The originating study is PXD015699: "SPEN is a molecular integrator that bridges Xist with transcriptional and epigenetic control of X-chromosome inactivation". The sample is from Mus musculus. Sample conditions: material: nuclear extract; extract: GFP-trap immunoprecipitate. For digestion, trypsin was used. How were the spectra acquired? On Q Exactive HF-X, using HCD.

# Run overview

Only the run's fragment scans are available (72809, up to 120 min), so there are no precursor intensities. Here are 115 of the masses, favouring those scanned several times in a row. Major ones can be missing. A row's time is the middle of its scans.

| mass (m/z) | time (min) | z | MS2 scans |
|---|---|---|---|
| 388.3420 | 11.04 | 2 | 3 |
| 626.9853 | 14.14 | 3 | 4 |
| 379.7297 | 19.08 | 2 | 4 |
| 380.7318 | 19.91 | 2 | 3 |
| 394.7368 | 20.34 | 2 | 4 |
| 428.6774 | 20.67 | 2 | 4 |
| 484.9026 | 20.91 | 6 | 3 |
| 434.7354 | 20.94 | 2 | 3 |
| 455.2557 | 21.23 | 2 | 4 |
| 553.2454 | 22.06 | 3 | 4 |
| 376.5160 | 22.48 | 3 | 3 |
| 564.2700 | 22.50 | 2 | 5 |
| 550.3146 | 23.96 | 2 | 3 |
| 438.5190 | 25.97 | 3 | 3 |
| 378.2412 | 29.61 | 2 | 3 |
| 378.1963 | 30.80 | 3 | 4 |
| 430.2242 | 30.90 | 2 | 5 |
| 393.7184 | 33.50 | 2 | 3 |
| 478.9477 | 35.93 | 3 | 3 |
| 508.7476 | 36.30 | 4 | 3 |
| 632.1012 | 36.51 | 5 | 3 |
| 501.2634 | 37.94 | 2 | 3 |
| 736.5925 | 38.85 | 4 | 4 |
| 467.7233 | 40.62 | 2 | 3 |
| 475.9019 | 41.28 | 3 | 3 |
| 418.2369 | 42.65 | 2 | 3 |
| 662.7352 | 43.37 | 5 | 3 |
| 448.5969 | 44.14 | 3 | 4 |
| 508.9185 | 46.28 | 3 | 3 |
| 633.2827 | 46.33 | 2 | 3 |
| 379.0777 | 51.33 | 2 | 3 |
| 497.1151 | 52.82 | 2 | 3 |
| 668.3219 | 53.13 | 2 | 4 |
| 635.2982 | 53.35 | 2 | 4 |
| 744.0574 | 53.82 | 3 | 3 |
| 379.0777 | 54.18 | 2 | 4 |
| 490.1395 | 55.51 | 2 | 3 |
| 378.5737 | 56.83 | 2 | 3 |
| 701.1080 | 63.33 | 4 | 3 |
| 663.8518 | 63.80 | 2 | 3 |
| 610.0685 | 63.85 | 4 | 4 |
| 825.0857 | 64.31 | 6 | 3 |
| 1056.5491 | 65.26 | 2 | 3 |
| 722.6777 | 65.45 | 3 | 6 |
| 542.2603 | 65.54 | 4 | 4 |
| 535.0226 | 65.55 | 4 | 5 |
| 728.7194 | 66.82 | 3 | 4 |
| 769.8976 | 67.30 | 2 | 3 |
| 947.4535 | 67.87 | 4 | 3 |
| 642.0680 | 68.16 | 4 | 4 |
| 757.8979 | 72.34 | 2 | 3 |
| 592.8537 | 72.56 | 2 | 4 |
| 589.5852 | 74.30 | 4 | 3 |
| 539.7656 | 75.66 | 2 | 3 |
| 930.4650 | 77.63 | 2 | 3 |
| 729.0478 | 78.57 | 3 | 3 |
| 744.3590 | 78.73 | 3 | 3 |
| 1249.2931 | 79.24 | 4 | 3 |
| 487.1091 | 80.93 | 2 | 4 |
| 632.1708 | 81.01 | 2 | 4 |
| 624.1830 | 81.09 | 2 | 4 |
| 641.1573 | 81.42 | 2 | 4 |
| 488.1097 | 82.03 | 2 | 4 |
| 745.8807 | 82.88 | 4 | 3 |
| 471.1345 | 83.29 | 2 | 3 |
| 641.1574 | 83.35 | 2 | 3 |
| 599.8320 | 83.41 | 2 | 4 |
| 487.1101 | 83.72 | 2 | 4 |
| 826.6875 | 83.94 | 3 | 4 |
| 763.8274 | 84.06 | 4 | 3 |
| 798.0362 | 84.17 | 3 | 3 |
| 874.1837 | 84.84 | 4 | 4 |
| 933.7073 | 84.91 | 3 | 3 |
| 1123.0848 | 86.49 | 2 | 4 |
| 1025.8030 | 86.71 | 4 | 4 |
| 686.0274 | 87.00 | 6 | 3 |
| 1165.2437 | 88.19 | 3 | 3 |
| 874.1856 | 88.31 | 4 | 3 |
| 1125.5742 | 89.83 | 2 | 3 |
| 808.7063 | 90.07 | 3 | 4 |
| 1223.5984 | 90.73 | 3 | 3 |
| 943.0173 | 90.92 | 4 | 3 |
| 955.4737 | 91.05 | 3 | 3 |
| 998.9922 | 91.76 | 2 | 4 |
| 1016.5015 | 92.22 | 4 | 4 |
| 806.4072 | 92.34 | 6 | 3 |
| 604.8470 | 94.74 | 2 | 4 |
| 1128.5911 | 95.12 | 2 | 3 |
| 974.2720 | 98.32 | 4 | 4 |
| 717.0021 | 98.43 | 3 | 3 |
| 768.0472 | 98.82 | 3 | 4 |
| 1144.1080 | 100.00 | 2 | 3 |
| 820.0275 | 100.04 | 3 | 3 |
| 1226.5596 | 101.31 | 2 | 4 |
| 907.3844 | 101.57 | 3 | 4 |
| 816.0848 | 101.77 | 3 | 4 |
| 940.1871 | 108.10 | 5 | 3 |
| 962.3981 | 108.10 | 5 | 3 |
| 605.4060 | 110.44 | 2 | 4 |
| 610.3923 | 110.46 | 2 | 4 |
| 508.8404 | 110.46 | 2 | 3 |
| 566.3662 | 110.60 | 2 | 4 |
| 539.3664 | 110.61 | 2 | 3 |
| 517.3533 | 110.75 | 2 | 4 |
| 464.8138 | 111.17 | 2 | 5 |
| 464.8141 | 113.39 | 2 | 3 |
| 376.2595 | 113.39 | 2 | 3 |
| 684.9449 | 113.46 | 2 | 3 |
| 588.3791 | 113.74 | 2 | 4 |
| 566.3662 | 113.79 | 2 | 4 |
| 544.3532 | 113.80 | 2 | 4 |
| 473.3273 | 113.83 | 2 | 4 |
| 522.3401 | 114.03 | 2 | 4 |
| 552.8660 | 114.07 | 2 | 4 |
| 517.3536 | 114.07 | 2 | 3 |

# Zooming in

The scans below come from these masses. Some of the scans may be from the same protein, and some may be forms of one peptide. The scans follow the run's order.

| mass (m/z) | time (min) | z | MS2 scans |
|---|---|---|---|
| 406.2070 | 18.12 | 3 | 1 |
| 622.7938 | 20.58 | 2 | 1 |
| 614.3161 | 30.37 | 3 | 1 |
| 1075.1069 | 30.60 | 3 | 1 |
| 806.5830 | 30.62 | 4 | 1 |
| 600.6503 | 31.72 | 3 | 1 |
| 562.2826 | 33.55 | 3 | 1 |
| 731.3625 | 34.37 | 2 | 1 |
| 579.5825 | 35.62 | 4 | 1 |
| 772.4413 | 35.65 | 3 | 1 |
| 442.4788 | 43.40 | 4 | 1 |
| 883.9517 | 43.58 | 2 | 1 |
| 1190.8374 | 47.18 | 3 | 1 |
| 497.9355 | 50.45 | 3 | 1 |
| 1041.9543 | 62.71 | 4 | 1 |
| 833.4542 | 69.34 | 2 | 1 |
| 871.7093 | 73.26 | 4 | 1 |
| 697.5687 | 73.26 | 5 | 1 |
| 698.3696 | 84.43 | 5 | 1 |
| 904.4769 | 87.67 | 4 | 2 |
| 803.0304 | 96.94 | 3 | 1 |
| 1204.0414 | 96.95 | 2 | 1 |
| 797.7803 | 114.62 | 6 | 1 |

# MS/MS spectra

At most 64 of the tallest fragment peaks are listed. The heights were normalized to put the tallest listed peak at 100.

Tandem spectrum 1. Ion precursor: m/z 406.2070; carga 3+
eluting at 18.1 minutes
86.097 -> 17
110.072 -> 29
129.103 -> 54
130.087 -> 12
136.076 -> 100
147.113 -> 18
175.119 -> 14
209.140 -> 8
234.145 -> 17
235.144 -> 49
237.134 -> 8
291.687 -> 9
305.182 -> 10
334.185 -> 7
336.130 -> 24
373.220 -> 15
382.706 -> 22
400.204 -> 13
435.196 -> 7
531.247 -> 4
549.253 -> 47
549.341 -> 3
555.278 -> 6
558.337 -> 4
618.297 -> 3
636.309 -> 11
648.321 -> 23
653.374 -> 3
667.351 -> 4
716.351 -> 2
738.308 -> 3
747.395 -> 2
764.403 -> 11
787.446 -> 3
Annotation: y1 147.113 | y2 234.145 | y5 667.351 | y6 764.403 | y6 2+ 382.706 | y8 3+ 334.185 | y1-H2O 129.103 | y1-NH3 130.087 | b3-H2O 336.130 | b4-H2O 435.196 | p-H2O 3+ 400.204 | int. HV-CO 209.140 | int. HV 237.134 | int. PYRNS 618.297 | H immonium 110.072 | Y immonium 136.076
Peptide call: ESHVPYRNSK - very likely
From: Kinesin-like protein KIFC1 (Kifc1, Q9QWT9)

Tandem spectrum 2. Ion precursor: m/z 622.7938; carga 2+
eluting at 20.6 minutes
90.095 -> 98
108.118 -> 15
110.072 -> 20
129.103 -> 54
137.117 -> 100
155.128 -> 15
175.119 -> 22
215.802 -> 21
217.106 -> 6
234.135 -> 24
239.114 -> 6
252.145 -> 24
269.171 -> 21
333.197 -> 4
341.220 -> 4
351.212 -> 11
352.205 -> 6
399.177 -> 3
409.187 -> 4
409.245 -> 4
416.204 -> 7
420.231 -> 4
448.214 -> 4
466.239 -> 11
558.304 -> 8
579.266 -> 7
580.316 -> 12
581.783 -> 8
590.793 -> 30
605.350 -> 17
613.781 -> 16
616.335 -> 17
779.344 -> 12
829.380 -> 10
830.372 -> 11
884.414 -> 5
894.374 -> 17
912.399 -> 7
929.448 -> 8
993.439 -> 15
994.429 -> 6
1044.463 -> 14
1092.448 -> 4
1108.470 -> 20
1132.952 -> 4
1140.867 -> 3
Annotation: y1 155.128 | y2 269.171 | y3 416.204 | y4 579.266 | y6 779.344 | y7 894.374 | y8 993.439 | y9 1108.470 | b2 252.145 | b3 351.212 | b4 466.239 | b7 829.380 | y1-H2O 137.117 | y3-CH4SO 352.205 | y3-NH3 399.177 | y7-CH4SO 830.372 | y8-CH4SO 929.448 | b2-H2O 234.135 | b3-H2O 333.197 | p-CH4SO 2+ 590.793 | p-H2O 2+ 613.781
Peptide call: K[Label:13C(6)15N(2)]DVDEAYM[Oxidation]NK[Label:13C(6)15N(2)] - near certain

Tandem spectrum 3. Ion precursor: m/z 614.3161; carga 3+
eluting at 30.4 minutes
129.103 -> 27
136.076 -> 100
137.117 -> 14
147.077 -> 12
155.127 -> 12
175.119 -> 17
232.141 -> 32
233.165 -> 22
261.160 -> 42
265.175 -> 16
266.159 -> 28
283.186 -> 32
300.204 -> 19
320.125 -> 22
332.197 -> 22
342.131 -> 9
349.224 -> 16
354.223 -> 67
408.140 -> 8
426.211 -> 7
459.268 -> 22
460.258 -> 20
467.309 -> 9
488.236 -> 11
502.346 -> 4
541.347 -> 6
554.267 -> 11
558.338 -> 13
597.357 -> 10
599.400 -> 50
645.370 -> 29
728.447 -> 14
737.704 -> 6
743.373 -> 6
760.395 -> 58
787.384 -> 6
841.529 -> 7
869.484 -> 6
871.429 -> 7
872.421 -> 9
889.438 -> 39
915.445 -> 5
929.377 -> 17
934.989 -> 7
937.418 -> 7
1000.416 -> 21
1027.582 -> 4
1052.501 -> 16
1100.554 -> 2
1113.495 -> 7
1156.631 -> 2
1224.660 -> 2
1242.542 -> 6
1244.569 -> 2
Annotation: y1 175.119 | y4 502.346 | y5 599.400 | y5 2+ 300.204 | y6 728.447 | y7 841.529 | y9 1027.582 | y10 1156.631 | b4 426.211 | b5 554.267 | b8 929.377 | b9 1000.416 | b10 1113.495 | b11 1242.542 | a3 283.186
Peptide call: RGPDQMEDALEPAKKR - near certain
From: Kinesin-like protein KIFC1 (Kifc1, Q9QWT9)

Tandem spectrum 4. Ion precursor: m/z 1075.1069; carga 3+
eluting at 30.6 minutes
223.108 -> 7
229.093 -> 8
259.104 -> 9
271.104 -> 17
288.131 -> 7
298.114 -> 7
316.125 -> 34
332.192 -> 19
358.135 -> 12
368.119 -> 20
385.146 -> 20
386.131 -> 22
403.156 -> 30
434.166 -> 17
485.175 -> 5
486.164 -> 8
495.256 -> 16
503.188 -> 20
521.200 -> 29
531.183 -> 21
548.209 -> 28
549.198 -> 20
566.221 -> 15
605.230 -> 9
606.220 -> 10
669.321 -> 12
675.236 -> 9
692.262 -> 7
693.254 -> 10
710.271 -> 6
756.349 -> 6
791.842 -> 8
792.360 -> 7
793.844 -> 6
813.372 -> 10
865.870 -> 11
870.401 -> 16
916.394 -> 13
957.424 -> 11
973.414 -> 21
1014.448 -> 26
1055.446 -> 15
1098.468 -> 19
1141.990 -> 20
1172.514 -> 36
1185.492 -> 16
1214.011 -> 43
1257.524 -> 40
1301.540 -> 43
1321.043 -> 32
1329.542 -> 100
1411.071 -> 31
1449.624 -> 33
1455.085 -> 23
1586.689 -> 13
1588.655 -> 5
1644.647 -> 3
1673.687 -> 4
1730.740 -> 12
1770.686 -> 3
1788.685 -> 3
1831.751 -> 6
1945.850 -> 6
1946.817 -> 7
Annotation: y3 332.192 | y4 495.256 | y6 669.321 | y7 756.349 | y8 813.372 | y9 870.401 | y10 957.424 | y11 1014.448 | y13 1172.514 | y16 1449.624 | y17 1586.689 | y17 2+ 793.844 | y19 1730.740 | y19 2+ 865.870 | y20 2+ 916.394 | y21 1945.850 | y21 2+ 973.414 | y23 2+ 1098.468 | y24 2+ 1141.990 | y25 2+ 1185.492 | y26 2+ 1214.011 | y27 2+ 1257.524 | y29 2+ 1329.542 | y30 2+ 1411.071 | b4 316.125 | b5 403.156 | b6 566.221 | b8 710.271 | y29-NH3 2+ 1321.043 | b4-H2O 298.114 | b5-H2O 385.146 | b5-NH3 386.131 | b6-H2O 548.209 | b6-NH3 549.198 | b7-H2O 605.230 | b7-NH3 606.220 | b8-H2O 692.262 | b8-NH3 693.254 | a4 288.131 | int. GGN 229.093 | int. GNS 259.104
Peptide call: SGGNSYGSSGSSSYNTGSHGGYGTGSGGSSSYQGK - near certain
From: Interleukin enhancer-binding factor 3 (Ilf3, Q9Z1X4)

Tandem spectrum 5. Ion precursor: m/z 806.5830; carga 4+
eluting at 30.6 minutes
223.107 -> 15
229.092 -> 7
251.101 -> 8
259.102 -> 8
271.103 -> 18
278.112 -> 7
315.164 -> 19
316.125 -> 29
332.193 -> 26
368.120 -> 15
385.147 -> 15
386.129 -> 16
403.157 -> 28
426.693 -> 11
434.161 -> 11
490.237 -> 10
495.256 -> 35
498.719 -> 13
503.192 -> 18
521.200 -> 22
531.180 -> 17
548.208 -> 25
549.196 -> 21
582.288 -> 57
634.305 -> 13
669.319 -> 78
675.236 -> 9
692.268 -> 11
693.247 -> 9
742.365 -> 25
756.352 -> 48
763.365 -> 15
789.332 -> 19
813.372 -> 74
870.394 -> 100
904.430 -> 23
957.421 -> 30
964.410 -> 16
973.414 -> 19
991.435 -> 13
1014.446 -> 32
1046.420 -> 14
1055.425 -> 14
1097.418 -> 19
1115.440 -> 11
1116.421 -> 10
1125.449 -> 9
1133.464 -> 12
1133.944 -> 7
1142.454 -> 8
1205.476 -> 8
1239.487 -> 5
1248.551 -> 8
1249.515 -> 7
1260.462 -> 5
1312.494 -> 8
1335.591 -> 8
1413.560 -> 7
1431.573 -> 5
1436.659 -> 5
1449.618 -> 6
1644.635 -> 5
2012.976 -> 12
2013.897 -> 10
Same neutral mass as scan 4, in a different charge state and at about the same time. Recurring here: that scan's y6, y7, y8, y9, y10, y11, y16 and y21 2+.
Annotation: y3 332.193 | y4 495.256 | y5 582.288 | y6 669.319 | y7 756.352 | y8 813.372 | y9 870.394 | y10 957.421 | y11 1014.446 | y14 1335.591 | y16 1449.618 | y21 2+ 973.414 | b4 316.125 | b5 403.157 | b25 2+ 1133.944 | y3-NH3 315.164 | y9-H2O 2+ 426.693 | y11-H2O 2+ 498.719 | y21-H2O 2+ 964.410 | y24-NH3 2+ 1133.464 | b5-H2O 385.147 | b5-NH3 386.129 | b6-H2O 548.208 | b6-NH3 549.196 | b8-H2O 692.268 | b8-NH3 693.247 | b13-H2O 1097.418 | b14-H2O 1260.462 | int. SY-CO 223.107 | int. GGN 229.092 | int. SY 251.101 | int. GNS 259.102 | int. YN 278.112
Peptide call: SGGNSYGSSGSSSYNTGSHGGYGTGSGGSSSYQGK - very likely
From: Interleukin enhancer-binding factor 3 (Ilf3, Q9Z1X4)

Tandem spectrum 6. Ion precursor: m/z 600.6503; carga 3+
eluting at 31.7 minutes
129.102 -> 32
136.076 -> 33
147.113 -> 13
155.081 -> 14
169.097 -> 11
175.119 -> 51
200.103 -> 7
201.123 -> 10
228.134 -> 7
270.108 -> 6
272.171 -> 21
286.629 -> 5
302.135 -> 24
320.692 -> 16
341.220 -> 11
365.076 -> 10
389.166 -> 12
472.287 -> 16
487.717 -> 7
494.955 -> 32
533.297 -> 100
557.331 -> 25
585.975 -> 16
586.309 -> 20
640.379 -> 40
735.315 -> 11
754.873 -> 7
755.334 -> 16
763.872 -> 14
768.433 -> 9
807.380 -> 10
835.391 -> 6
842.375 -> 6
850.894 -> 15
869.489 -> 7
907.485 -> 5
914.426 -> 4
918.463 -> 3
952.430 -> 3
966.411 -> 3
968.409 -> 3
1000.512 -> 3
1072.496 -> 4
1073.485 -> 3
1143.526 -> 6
Annotation: y1 175.119 | y4 472.287 | y5 2+ 272.171 | y6 640.379 | y6 2+ 320.692 | y8 768.433 | y9 869.489 | y14 3+ 494.955 | b15 2+ 763.872 | y4-NH3 2+ 228.134 | y11-H2O 2+ 533.297 | b8-NH3 914.426 | b10-NH3 1072.496 | b11-NH3 1143.526 | b15-H2O 2+ 754.873 | int. AP 169.097 | int. TV 201.123
Peptide call: SDDRRSTLTGAPAPTVR - very likely
From: Kinesin-like protein KIFC1 (Kifc1, Q9QWT9)

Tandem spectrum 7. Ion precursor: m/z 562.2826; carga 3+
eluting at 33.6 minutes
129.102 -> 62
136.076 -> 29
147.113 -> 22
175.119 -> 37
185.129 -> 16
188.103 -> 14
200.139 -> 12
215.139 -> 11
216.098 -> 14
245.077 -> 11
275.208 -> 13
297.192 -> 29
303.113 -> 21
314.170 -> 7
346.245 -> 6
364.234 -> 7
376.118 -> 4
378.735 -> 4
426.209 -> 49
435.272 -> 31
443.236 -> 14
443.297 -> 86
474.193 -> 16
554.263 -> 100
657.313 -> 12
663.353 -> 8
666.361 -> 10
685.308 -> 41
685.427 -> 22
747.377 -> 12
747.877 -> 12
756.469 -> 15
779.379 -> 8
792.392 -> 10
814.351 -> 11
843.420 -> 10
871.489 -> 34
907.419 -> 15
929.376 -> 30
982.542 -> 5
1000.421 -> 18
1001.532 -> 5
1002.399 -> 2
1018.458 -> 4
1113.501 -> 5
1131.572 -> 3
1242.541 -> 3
Relative to scan 3, the neutral mass is about 156.10 Da lighter. Shared peaks include that scan's b4, b5, b8, b9, b10 and b11. Moved by the same mass: that scan's y4 to 346.245 (y3 here), y5 to 443.297 (y4 here), y7 to 685.427 (y6 here), y9 to 871.489 (y8 here).
Annotation: y1 147.113 | y2 275.208 | y3 346.245 | y4 443.297 | y6 685.427 | y7 756.469 | y7 2+ 378.735 | y8 871.489 | y10 1131.572 | b4 426.209 | b5 554.263 | b6 685.308 | b7 814.351 | b8 929.376 | b9 1000.421 | b10 1113.501 | b11 1242.541 | y1-H2O 129.102 | a6 657.313 | int. AL 185.129 | int. AK 200.139 | int. ED 245.077 | int. PAK 297.192 | int. ALE 314.170 | int. MED 376.118
Peptide call: RGPDQMEDALEPAKK - near certain
From: Kinesin-like protein KIFC1 (Kifc1, Q9QWT9)

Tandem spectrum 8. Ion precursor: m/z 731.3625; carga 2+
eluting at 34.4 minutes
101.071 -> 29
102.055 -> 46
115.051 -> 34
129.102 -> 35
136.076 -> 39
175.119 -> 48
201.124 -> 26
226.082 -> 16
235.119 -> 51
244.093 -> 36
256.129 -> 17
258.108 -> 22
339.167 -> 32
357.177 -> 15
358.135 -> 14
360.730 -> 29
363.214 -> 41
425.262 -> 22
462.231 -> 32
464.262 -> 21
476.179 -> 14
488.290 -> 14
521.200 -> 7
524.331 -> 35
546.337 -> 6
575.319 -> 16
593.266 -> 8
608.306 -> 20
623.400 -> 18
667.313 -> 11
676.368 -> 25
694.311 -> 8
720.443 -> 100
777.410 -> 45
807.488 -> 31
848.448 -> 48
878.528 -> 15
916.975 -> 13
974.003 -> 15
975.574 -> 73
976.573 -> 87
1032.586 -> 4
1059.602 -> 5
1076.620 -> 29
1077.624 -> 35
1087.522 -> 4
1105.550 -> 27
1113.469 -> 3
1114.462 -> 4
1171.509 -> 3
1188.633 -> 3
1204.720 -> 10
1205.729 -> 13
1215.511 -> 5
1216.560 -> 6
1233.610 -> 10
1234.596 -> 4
Annotation: y1 175.119 | y4 462.231 | y5 575.319 | y6 676.368 | y7 777.410 | y8 848.448 | y10 1105.550 | y11 1233.610 | b3 357.177 | y11-H2O 2+ 608.306 | b3-H2O 339.167 | a1 102.055 | a2 201.124 | Q immonium 101.071
Peptide call: EVQEQATTLGTER - near certain
From: Kinesin-like protein KIFC1 (Kifc1, Q9QWT9)

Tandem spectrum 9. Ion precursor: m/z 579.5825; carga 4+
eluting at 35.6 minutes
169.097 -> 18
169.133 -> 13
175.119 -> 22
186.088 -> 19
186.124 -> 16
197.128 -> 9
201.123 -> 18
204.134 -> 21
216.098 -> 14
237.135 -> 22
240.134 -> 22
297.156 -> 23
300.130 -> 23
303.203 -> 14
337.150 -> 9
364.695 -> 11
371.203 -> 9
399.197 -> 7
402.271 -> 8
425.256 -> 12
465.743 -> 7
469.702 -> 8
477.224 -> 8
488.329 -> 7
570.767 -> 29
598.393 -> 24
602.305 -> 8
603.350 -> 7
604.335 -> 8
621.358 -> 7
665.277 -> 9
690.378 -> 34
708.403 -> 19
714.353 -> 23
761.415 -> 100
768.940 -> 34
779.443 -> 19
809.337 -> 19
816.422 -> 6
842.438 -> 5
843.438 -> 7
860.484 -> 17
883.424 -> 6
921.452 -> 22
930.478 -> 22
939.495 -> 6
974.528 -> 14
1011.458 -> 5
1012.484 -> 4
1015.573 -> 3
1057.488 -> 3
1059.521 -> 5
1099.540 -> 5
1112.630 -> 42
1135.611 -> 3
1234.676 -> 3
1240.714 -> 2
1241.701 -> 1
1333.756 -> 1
Annotation: y2 204.134 | y3 303.203 | y4 402.271 | y6 598.393 | y11 1015.573 | y12 1112.630 | y16 2+ 768.940 | b2 216.098 | b7 708.403 | b8 779.443 | y2-H2O 186.124 | int. PAA 240.134 | int. PAQ 297.156
Peptide call: SQKPVPAAPAQKPGTSTAPVVVGK - very likely
From: Kinesin-like protein KIFC1 (Kifc1, Q9QWT9)

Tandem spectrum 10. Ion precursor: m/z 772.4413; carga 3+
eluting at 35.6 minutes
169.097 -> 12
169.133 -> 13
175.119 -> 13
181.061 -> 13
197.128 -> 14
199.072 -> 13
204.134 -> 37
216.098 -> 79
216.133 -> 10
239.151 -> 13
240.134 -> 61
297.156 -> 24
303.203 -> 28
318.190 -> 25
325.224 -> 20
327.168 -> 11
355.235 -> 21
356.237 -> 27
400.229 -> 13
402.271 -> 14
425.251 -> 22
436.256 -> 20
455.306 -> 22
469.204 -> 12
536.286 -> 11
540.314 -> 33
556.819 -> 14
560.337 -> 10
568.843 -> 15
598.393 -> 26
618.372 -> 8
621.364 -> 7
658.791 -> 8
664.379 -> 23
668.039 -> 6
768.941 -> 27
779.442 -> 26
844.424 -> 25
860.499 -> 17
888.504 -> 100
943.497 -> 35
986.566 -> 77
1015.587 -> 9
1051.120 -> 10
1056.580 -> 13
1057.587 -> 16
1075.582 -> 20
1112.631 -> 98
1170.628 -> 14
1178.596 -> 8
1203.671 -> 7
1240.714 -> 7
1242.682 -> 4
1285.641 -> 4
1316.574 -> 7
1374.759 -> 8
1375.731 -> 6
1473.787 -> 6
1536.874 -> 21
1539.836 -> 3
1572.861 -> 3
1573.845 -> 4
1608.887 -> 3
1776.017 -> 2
The same neutral mass as scan 9, at another charge and at about the same time. Shared peaks include scan 9's b8, y2, y3, y4, y6, y11, y12 and y16 2+.
Annotation: y2 204.134 | y3 303.203 | y4 402.271 | y6 598.393 | y11 1015.587 | y12 1112.631 | y12 2+ 556.819 | y16 1536.874 | y16 2+ 768.941 | y19 1776.017 | y19 2+ 888.504 | y21 2+ 986.566 | b2 216.098 | b5 540.314 | b8 779.442 | b11 1075.582 | b2-NH3 199.072 | b3-NH3 327.168 | b11-H2O 1057.587 | int. PA 169.097 | int. PV-CO 169.133 | int. PV 197.128 | int. PAA 240.134 | int. PAQ 297.156 | int. KPV 325.224 | int. VVVG 355.235 | int. PAQK 425.251 | int. PVPAA 436.256 | int. PAAPAQ 536.286
Peptide call: SQKPVPAAPAQKPGTSTAPVVVGK - very likely
From: Kinesin-like protein KIFC1 (Kifc1, Q9QWT9)

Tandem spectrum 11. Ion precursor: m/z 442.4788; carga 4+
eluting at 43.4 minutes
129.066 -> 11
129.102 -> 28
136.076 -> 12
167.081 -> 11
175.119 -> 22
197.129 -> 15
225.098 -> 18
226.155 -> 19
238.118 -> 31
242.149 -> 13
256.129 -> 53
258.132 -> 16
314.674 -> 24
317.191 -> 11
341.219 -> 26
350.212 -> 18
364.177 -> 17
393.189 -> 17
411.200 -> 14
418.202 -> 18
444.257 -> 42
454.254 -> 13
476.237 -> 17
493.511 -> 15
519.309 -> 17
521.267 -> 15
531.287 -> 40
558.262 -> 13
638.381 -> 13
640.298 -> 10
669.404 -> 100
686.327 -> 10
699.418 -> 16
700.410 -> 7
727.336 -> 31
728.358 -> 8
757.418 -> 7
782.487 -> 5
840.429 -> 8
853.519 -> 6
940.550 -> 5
Annotation: y1 175.119 | y3 317.191 | y4 454.254 | y7 727.336 | y7 2+ 364.177 | y8 840.429 | b2 225.098 | b4 411.200 | b5 558.262 | b6 686.327 | y9-NH3 2+ 476.237 | b4-H2O 393.189
Peptide call: SHSVFQLQISGEHAAR - near certain
From: Kinesin-like protein KIFC1 (Kifc1, Q9QWT9)
Probable second peptide in the scan: SSSRLPVPSAIPKPATR, 4+, precursor 441.76. Ions: b4 418.202 | y4 444.257 | b5 531.287 | y6 669.404 | y7 782.487 | y8 853.519 | y9 940.550

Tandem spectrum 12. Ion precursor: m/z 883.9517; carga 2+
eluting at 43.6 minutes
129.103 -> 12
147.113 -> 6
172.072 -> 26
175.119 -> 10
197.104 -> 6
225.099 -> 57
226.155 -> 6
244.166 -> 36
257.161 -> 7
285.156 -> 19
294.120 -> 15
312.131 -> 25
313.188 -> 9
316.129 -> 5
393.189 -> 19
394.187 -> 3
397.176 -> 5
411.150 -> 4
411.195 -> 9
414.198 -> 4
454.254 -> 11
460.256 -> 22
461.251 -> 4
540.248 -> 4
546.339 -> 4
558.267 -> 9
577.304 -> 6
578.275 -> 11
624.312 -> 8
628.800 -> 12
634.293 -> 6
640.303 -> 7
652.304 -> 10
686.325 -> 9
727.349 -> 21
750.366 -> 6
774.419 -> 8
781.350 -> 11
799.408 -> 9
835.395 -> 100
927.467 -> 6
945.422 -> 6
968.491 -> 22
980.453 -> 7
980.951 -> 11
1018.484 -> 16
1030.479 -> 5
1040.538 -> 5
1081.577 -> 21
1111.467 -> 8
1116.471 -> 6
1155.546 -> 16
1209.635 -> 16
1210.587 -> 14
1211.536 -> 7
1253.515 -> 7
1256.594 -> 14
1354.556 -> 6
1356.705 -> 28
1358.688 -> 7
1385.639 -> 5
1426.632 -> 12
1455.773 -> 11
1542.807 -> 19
Same neutral mass as scan 11, in a different charge state and at about the same time. Recurring here: that scan's b2, b4, b5, b6, y1, y4 and y7.
Annotation: y1 175.119 | y4 454.254 | y7 727.349 | y9 968.491 | y10 1081.577 | y11 1209.635 | y12 1356.705 | y13 1455.773 | y14 1542.807 | b2 225.099 | b3 312.131 | b4 411.195 | b5 558.267 | b6 686.325 | b7 799.408 | b8 927.467 | b3-H2O 294.120 | b4-H2O 393.189 | a2 197.104
Peptide call: SHSVFQLQISGEHAAR - near certain
From: Kinesin-like protein KIFC1 (Kifc1, Q9QWT9)

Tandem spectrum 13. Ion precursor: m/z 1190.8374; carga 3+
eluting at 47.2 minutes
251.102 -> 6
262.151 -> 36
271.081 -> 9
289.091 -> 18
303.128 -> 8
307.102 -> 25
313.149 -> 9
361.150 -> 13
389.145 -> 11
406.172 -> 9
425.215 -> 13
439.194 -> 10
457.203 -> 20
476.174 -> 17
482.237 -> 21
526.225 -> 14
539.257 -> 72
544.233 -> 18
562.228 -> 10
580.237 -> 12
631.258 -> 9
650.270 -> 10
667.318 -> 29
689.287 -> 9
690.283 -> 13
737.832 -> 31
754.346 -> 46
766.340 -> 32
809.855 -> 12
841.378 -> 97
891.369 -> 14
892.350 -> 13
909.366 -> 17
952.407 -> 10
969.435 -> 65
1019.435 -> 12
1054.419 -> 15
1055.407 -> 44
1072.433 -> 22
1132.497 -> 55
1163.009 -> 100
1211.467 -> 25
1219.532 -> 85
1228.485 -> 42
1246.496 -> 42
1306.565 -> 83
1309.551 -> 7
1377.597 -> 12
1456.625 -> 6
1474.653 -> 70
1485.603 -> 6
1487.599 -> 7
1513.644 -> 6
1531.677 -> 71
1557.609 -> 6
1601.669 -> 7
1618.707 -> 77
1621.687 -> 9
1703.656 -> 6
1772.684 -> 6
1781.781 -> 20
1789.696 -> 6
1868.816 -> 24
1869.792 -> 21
Annotation: y2 262.151 | y3 425.215 | y4 482.237 | y5 539.257 | y6 667.318 | y7 754.346 | y8 841.378 | y9 969.435 | y10 1132.497 | y11 1219.532 | y12 1306.565 | y13 1377.597 | y14 1474.653 | y14 2+ 737.832 | y15 1531.677 | y15 2+ 766.340 | y16 1618.707 | y16 2+ 809.855 | y17 1781.781 | y18 1868.816 | y23 2+ 1163.009 | b4 406.172 | b6 580.237 | b9 909.366 | b10 1072.433 | b12 1246.496 | b15 1487.599 | y9-NH3 952.407 | y16-NH3 1601.669 | b4-NH3 389.145 | b5-NH3 476.174 | b6-H2O 562.228 | b7-H2O 690.283 | b9-H2O 891.369 | b9-NH3 892.350 | b10-H2O 1054.419 | b10-NH3 1055.407 | b12-H2O 1228.485 | b16-NH3 1557.609 | b18-NH3 1772.684 | int. YS 251.102 | int. SSQ 303.128 | int. SGPA 313.149 | int. PGSSQ 457.203 | int. PGSSQS 544.233
Peptide call: QGGYSSQSNYSSPGSSQSYSGPASSYQSSQGGYSR - near certain
From: Interleukin enhancer-binding factor 3 (Ilf3, Q9Z1X4)

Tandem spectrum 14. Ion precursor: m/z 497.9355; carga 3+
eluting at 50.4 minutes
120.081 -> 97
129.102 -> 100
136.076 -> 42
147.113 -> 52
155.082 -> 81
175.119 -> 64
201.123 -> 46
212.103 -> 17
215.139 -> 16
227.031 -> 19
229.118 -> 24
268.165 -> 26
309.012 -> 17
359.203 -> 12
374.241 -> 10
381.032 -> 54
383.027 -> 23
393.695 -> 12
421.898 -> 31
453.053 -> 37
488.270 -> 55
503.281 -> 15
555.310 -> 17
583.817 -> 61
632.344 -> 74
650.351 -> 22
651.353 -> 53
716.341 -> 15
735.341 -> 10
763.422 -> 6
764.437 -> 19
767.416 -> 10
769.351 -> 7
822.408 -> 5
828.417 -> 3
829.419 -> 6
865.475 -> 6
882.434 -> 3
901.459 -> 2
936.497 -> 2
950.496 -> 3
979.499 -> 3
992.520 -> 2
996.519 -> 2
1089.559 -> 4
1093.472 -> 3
Annotation: y1 175.119 | y7 2+ 393.695 | y9 996.519 | y10 2+ 555.310 | y11 2+ 583.817 | y12 2+ 632.344 | y12 3+ 421.898 | b2 229.118 | y8-NH3 882.434 | y9-NH3 979.499 | a2 201.123 | int. GPG 212.103 | int. PGL 268.165
Peptide call: LDPGLPLGPGERDR - near certain
From: a variant or close relative of Kinesin-like protein KIFC1 (Kifc1, Q9QWT9)

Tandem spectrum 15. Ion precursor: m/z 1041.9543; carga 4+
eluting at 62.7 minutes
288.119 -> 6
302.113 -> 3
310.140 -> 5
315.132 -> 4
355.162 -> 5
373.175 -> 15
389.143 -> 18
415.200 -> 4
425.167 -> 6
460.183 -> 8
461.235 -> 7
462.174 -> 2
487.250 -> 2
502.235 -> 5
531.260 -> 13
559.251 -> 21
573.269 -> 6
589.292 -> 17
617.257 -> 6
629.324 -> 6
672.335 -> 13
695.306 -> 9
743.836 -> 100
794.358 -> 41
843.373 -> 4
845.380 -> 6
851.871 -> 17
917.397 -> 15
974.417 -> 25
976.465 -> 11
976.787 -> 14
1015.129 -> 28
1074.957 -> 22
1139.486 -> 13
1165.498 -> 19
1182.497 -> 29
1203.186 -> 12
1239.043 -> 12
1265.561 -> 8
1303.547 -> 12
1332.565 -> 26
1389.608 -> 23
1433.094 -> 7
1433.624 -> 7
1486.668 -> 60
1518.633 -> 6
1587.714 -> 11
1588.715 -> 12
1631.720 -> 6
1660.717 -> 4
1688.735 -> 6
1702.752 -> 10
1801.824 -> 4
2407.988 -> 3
Annotation: y4 461.235 | y6 589.292 | y13 1389.608 | y13 2+ 695.306 | y14 1486.668 | y14 2+ 743.836 | y15 1587.714 | y15 2+ 794.358 | y16 1702.752 | y16 2+ 851.871 | y17 2+ 917.397 | y18 2+ 974.417 | y22 2+ 1182.497 | y23 2+ 1239.043 | y24 2+ 1303.547 | b4 373.175 | b5 559.251 | b6 672.335 | b15 1688.735 | b16 1801.824 | y8-NH3 2+ 415.200 | y16-NH3 2+ 843.373 | b4-H2O 355.162 | a5 531.260 | int. SEA 288.119 | int. DW 302.113 | int. PPD 310.140 | int. AEN 315.132 | int. SDW 389.143 | int. PPDD 425.167 | y15 isotope 1588.715
Peptide call: AVSDWIDEQEKGNSELSEAENMDTPPDDESKEGAGEQK - very likely
From: Interleukin enhancer-binding factor 3 (Ilf3, Q9Z1X4)

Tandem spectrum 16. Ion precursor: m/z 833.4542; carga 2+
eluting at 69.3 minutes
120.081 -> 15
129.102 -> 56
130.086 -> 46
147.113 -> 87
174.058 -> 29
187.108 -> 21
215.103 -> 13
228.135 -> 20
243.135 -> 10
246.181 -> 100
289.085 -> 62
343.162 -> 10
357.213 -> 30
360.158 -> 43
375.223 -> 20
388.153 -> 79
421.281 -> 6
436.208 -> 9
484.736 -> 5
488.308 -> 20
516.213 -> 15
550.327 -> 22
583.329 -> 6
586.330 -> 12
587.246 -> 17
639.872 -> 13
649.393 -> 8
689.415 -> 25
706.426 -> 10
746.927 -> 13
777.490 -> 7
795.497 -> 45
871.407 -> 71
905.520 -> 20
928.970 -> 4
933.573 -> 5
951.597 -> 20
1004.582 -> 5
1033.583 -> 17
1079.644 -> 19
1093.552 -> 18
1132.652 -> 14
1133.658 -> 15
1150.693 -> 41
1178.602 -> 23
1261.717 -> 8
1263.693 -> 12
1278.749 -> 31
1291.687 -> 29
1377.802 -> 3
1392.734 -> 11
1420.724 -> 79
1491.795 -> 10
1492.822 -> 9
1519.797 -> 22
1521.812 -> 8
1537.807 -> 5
Annotation: y1 147.113 | y2 246.181 | y3 375.223 | y4 488.308 | y7 795.497 | y8 951.597 | y9 1079.644 | y10 1150.693 | y11 1278.749 | y11 2+ 639.872 | y12 1377.802 | y12 2+ 689.415 | y13 2+ 746.927 | b1 174.058 | b2 289.085 | b3 388.153 | b4 516.213 | b5 587.246 | b7 871.407 | b7 2+ 436.208 | b8 2+ 484.736 | b10 1178.602 | b11 1291.687 | b12 1420.724 | b13 1519.797 | y1-H2O 129.102 | y1-NH3 130.086 | y3-H2O 357.213 | y7-H2O 777.490 | y10-NH3 1133.658 | y11-NH3 1261.717 | a3 360.158 | a11 1263.693 | a12 1392.734 | a13 1491.795 | int. DV-CO 187.108 | int. DV 215.103 | int. VQ 228.135 | int. LE 243.135 | int. DVQ 343.162 | int. PPLL 421.281 | int. PPLLE 550.327 | int. PPLLEV 649.393
Peptide call: [Acetyl]-MDVQAQRPPLLEVK - near certain
From: Kinesin-like protein KIFC1 (Kifc1, Q9QWT9)

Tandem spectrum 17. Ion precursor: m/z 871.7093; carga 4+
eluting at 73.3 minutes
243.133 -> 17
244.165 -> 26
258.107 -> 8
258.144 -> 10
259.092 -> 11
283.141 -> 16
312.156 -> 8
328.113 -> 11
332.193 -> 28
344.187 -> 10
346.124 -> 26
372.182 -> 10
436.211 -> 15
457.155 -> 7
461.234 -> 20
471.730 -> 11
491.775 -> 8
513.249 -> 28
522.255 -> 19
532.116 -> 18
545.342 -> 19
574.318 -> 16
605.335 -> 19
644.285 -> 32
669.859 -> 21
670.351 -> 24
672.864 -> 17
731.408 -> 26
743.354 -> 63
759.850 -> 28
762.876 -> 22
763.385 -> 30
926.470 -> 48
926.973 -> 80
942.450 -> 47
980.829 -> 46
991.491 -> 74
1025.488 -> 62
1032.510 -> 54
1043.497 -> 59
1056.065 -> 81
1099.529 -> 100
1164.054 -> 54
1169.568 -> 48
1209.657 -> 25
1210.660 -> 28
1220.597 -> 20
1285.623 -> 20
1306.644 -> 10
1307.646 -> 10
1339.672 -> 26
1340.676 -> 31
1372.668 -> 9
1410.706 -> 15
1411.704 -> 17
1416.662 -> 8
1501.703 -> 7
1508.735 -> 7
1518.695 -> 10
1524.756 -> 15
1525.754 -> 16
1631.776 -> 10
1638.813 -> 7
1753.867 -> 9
Annotation: y5 545.342 | y7 731.408 | y12 2+ 672.864 | b8 2+ 491.775 | b10 1209.657 | b10 2+ 605.335 | b11 2+ 669.859 | y3-NH3 344.187 | y24-NH3 2+ 1307.646 | b10 isotope 1210.660
Peptide call: GLREQLREVQEQATTLGTERNTLEGELASVR - toss-up
From: Kinesin-like protein KIFC1 (Kifc1, Q9QWT9), if the peptide is right
Probable second peptide in the scan: KEEQEVQATLESEEVDLNAGLHGNWTLENAK, 4+, precursor 871.17. Ions: b2 258.144 | y3 332.193 | y4 461.234 | y5 574.318 | b5 644.285 | b6 743.354 | b8 942.450 | y9 1032.510 | b9 1043.497 | y10 1169.568 | b11 1285.623 | y12 1339.672 | y13 1410.706 | b13 1501.703 | y14 1524.756

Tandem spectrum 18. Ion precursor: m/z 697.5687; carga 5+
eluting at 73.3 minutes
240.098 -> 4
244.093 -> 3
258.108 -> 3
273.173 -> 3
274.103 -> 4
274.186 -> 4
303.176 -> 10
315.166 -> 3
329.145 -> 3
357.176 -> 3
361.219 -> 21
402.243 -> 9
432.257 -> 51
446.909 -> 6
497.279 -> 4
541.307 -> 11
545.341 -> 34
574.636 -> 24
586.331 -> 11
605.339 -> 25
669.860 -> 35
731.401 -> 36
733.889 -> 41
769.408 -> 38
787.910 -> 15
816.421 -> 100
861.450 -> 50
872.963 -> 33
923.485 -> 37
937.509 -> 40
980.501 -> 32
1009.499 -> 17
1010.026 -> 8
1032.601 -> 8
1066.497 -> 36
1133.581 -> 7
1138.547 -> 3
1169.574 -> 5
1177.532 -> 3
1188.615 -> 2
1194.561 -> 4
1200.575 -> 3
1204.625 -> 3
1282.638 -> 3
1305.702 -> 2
Annotation: y2 274.186 | y3 361.219 | y4 432.257 | y5 545.341 | y5 2+ 273.173 | y7 731.401 | y11 1188.615 | y14 2+ 787.910 | y15 2+ 816.421 | y16 2+ 872.963 | y17 2+ 923.485 | b9 2+ 541.307 | b10 2+ 605.339 | b11 2+ 669.860 | b11 3+ 446.909 | b12 2+ 733.889 | b13 2+ 769.408 | b26 3+ 980.501 | b15-H2O 2+ 861.450 | int. EQ-H2O 240.098 | int. EQ 258.108 | int. EQA 329.145 | int. EVQ 357.176
Peptide call: GLREQLREVQEQATTLGTERNTLEGELASVR - near certain
From: Kinesin-like protein KIFC1 (Kifc1, Q9QWT9)

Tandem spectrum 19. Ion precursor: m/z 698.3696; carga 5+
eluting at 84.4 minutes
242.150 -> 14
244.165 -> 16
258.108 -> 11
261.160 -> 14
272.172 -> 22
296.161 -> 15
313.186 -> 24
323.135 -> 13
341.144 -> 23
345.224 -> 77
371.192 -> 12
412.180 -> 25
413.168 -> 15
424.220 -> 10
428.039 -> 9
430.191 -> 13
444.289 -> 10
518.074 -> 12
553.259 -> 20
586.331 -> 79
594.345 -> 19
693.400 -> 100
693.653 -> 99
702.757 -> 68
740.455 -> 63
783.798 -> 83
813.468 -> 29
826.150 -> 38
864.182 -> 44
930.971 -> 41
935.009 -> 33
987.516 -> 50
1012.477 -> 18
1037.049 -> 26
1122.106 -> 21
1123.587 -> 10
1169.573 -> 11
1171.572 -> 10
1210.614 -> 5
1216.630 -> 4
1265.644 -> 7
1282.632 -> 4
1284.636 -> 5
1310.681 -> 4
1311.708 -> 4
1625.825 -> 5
Annotation: y10 1216.630 | y16 2+ 930.971 | y17 2+ 987.516 | y18 2+ 1037.049 | y20 2+ 1122.106 | b4 430.191 | b3-H2O 341.144 | b4-H2O 412.180 | b4-NH3 413.168 | b13-H2O 1284.636
Peptide call: ETQAINSSLSTLGLVIMALSNKESHVPYRNSK - toss-up
From: Kinesin-like protein KIFC1 (Kifc1, Q9QWT9), if the peptide is right

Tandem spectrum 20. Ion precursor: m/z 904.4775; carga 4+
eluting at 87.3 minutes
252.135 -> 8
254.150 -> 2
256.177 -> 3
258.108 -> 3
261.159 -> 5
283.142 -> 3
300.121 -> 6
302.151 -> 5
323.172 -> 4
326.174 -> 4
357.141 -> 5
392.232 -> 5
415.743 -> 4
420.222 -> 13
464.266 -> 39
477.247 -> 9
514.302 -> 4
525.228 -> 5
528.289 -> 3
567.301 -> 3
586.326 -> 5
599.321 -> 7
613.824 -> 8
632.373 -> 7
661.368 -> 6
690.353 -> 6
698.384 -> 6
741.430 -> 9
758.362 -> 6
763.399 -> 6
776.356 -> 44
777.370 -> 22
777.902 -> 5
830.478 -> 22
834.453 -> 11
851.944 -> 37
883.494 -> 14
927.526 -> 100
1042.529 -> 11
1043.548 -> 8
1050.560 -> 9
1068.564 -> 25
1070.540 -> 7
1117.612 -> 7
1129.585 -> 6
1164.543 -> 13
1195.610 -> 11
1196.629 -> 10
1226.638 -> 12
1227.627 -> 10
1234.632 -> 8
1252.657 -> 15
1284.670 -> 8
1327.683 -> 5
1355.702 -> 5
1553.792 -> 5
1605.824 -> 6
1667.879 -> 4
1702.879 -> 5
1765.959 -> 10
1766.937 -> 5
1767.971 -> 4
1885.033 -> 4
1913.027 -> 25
Annotation: y6 632.373 | y8 830.478 | y8 2+ 415.743 | y9 927.526 | y9 2+ 464.266 | y11 1129.585 | y12 1226.638 | y12 2+ 613.824 | y17 1605.824 | y18 1702.879 | y18 2+ 851.944 | b2 256.177 | b10 1068.564 | b12 1252.657 | b15 1553.792 | b17 1765.959 | b18 1913.027 | b10-H2O 1050.560 | b12-H2O 1234.632 | a18 1885.033 | int. PPG 252.135 | int. FL 261.159 | int. GPAG 283.142 | int. PSD 300.121 | int. PGF 302.151 | int. PGPA 323.172 | int. GPSD 357.141 | int. PPGPA 420.222 | int. PPGPAG 477.247 | int. PGFLV 514.302 | int. PAGPSD 525.228 | int. PSPGFL 599.321 | int. PGFLVF 661.368
Peptide call: VRPVLEGESTPSPGFLVFPPGPAGPSDPPTGLSLSR - very likely
From: Kinesin-like protein KIFC1 (Kifc1, Q9QWT9)

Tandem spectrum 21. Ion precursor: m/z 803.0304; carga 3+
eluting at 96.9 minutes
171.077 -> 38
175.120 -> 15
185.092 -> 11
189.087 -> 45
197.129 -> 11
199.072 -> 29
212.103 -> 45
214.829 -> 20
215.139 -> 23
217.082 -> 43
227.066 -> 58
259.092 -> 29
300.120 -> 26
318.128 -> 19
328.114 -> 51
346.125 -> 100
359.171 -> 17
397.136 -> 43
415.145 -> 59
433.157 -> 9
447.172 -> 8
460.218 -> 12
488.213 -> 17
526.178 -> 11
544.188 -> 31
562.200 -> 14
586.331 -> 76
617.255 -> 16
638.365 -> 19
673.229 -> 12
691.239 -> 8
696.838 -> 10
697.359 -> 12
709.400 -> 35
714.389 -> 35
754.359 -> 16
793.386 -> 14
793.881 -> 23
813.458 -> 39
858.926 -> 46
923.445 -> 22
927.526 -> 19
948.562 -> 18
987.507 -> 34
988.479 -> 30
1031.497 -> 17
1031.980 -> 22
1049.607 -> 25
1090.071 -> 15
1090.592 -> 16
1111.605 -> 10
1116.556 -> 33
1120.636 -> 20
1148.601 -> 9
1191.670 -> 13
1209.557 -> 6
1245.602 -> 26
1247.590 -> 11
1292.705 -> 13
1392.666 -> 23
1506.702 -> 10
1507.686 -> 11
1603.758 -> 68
Annotation: y5 638.365 | y6 709.400 | y8 987.507 | y9 1116.556 | y10 1245.602 | y11 1392.666 | y11 2+ 696.838 | y12 1506.702 | y13 1603.758 | y14 2+ 858.926 | y15 2+ 923.445 | y17 2+ 1031.497 | b3 346.125 | b4 433.157 | b5 562.200 | b6 691.239 | y13-H2O 2+ 793.386 | y13-NH3 2+ 793.881 | b2-H2O 227.066 | b3-H2O 328.114 | b4-H2O 415.145 | b5-H2O 544.188 | b6-H2O 673.229 | a2 217.082 | a3 318.128 | int. TS-H2O 171.077 | int. TS 189.087 | int. PN 212.103 | int. EE 259.092 | int. PNF 359.171 | int. TSEE 447.172 | int. PNFE 488.213 | int. PNFEE 617.255
Peptide call: [Acetyl]-SDTSEEIPNFEEMFASRFTK - near certain
From: RNA guanine-N7 methyltransferase activating subunit (Ramac, Q9CQY2)

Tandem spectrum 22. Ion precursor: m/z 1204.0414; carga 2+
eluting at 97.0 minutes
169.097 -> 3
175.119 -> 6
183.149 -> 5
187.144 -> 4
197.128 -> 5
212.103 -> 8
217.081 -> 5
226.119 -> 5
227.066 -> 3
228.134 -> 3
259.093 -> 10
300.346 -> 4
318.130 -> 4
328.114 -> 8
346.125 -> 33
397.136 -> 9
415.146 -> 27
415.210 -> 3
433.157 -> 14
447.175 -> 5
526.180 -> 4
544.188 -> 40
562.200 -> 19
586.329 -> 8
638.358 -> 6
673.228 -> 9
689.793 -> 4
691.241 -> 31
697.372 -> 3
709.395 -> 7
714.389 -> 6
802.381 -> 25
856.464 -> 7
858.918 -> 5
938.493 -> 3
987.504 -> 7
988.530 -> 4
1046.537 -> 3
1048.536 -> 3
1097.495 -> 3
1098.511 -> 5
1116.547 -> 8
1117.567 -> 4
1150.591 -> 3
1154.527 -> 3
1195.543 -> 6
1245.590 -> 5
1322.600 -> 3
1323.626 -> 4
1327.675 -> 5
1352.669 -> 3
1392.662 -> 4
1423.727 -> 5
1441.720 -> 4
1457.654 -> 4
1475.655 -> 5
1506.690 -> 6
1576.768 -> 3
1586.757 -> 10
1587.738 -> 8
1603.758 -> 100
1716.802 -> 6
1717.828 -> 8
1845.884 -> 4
The same neutral mass as scan 21, at another charge and at about the same time. Shared peaks include scan 21's y6, y8, y9, y10, y11, y12, y13 and y14 2+.
Annotation: y5 638.358 | y6 709.395 | y7 856.464 | y8 987.504 | y9 1116.547 | y10 1245.590 | y11 1392.662 | y12 1506.690 | y13 1603.758 | y13 2+ 802.381 | y14 2+ 858.918 | y15 1845.884 | b3 346.125 | b4 433.157 | b5 562.200 | b6 691.241 | b2-H2O 227.066 | b3-H2O 328.114 | b4-H2O 415.146 | b5-H2O 544.188 | b6-H2O 673.228 | a2 217.081 | a3 318.130 | p-NH3 2+ 1195.543 | int. PN 212.103 | int. EE 259.093
Peptide call: [Acetyl]-SDTSEEIPNFEEMFASRFTK - near certain
From: RNA guanine-N7 methyltransferase activating subunit (Ramac, Q9CQY2)

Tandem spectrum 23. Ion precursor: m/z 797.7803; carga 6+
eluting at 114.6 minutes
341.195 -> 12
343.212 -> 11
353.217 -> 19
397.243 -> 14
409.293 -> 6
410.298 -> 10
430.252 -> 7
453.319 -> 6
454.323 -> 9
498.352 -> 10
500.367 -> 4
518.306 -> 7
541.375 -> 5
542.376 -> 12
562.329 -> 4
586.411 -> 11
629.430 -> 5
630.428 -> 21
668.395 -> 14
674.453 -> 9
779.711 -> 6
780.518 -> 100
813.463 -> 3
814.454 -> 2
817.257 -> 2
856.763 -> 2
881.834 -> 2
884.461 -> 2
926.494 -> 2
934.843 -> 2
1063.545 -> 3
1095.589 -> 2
Annotation: no assignments
Peptide call: no peptide assigned

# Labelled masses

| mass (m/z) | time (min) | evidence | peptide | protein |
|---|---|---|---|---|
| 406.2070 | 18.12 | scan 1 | ESHVPYRNSK | Kifc1 |
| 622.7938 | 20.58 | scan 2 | K[Label:13C(6)15N(2)]DVDEAYM[Oxidation]NK[Label:13C(6)15N(2)] | - |
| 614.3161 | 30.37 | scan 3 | RGPDQMEDALEPAKKR | Kifc1 |
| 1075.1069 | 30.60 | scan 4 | SGGNSYGSSGSSSYNTGSHGGYGTGSGGSSSYQGK | Ilf3 |
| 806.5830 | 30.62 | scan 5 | SGGNSYGSSGSSSYNTGSHGGYGTGSGGSSSYQGK | Ilf3 |
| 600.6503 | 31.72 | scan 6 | SDDRRSTLTGAPAPTVR | Kifc1 |
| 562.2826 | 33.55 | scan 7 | RGPDQMEDALEPAKK | Kifc1 |
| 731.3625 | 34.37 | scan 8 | EVQEQATTLGTER | Kifc1 |
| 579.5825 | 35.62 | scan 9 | SQKPVPAAPAQKPGTSTAPVVVGK | Kifc1 |
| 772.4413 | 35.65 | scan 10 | SQKPVPAAPAQKPGTSTAPVVVGK | Kifc1 |
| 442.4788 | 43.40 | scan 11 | SHSVFQLQISGEHAAR | Kifc1 |
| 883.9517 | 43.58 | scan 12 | SHSVFQLQISGEHAAR | Kifc1 |
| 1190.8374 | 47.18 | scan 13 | QGGYSSQSNYSSPGSSQSYSGPASSYQSSQGGYSR | Ilf3 |
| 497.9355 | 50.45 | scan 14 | LDPGLPLGPGERDR | a variant or close relative of Kifc1 |
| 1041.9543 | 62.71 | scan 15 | AVSDWIDEQEKGNSELSEAENMDTPPDDESKEGAGEQK | Ilf3 |
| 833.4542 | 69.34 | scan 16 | [Acetyl]-MDVQAQRPPLLEVK | Kifc1 |
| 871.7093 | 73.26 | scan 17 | GLREQLREVQEQATTLGTERNTLEGELASVR (uncertain) | Kifc1, if the peptide is right |
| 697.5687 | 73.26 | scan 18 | GLREQLREVQEQATTLGTERNTLEGELASVR | Kifc1 |
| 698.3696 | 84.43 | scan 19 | ETQAINSSLSTLGLVIMALSNKESHVPYRNSK (uncertain) | Kifc1, if the peptide is right |
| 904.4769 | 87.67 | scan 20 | VRPVLEGESTPSPGFLVFPPGPAGPSDPPTGLSLSR | Kifc1 |
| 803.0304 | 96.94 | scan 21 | [Acetyl]-SDTSEEIPNFEEMFASRFTK | Ramac |
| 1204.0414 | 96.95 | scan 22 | [Acetyl]-SDTSEEIPNFEEMFASRFTK | Ramac |
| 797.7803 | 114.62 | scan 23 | unassigned | - |

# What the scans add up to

- Scans 1, 3, 6, 7, 8, 9, 10, 11, 12, 14, 16, 18 and 20: 11 peptides of Kinesin-like protein KIFC1 (Kifc1, Q9QWT9) or of its close relatives. Scans 17 and 19 may belong here too.
- Scans 4, 5, 13 and 15: 3 peptides of Interleukin enhancer-binding factor 3 (Ilf3, Q9Z1X4). These scans cover residues 44-81 and 818-887 of its 898 residues.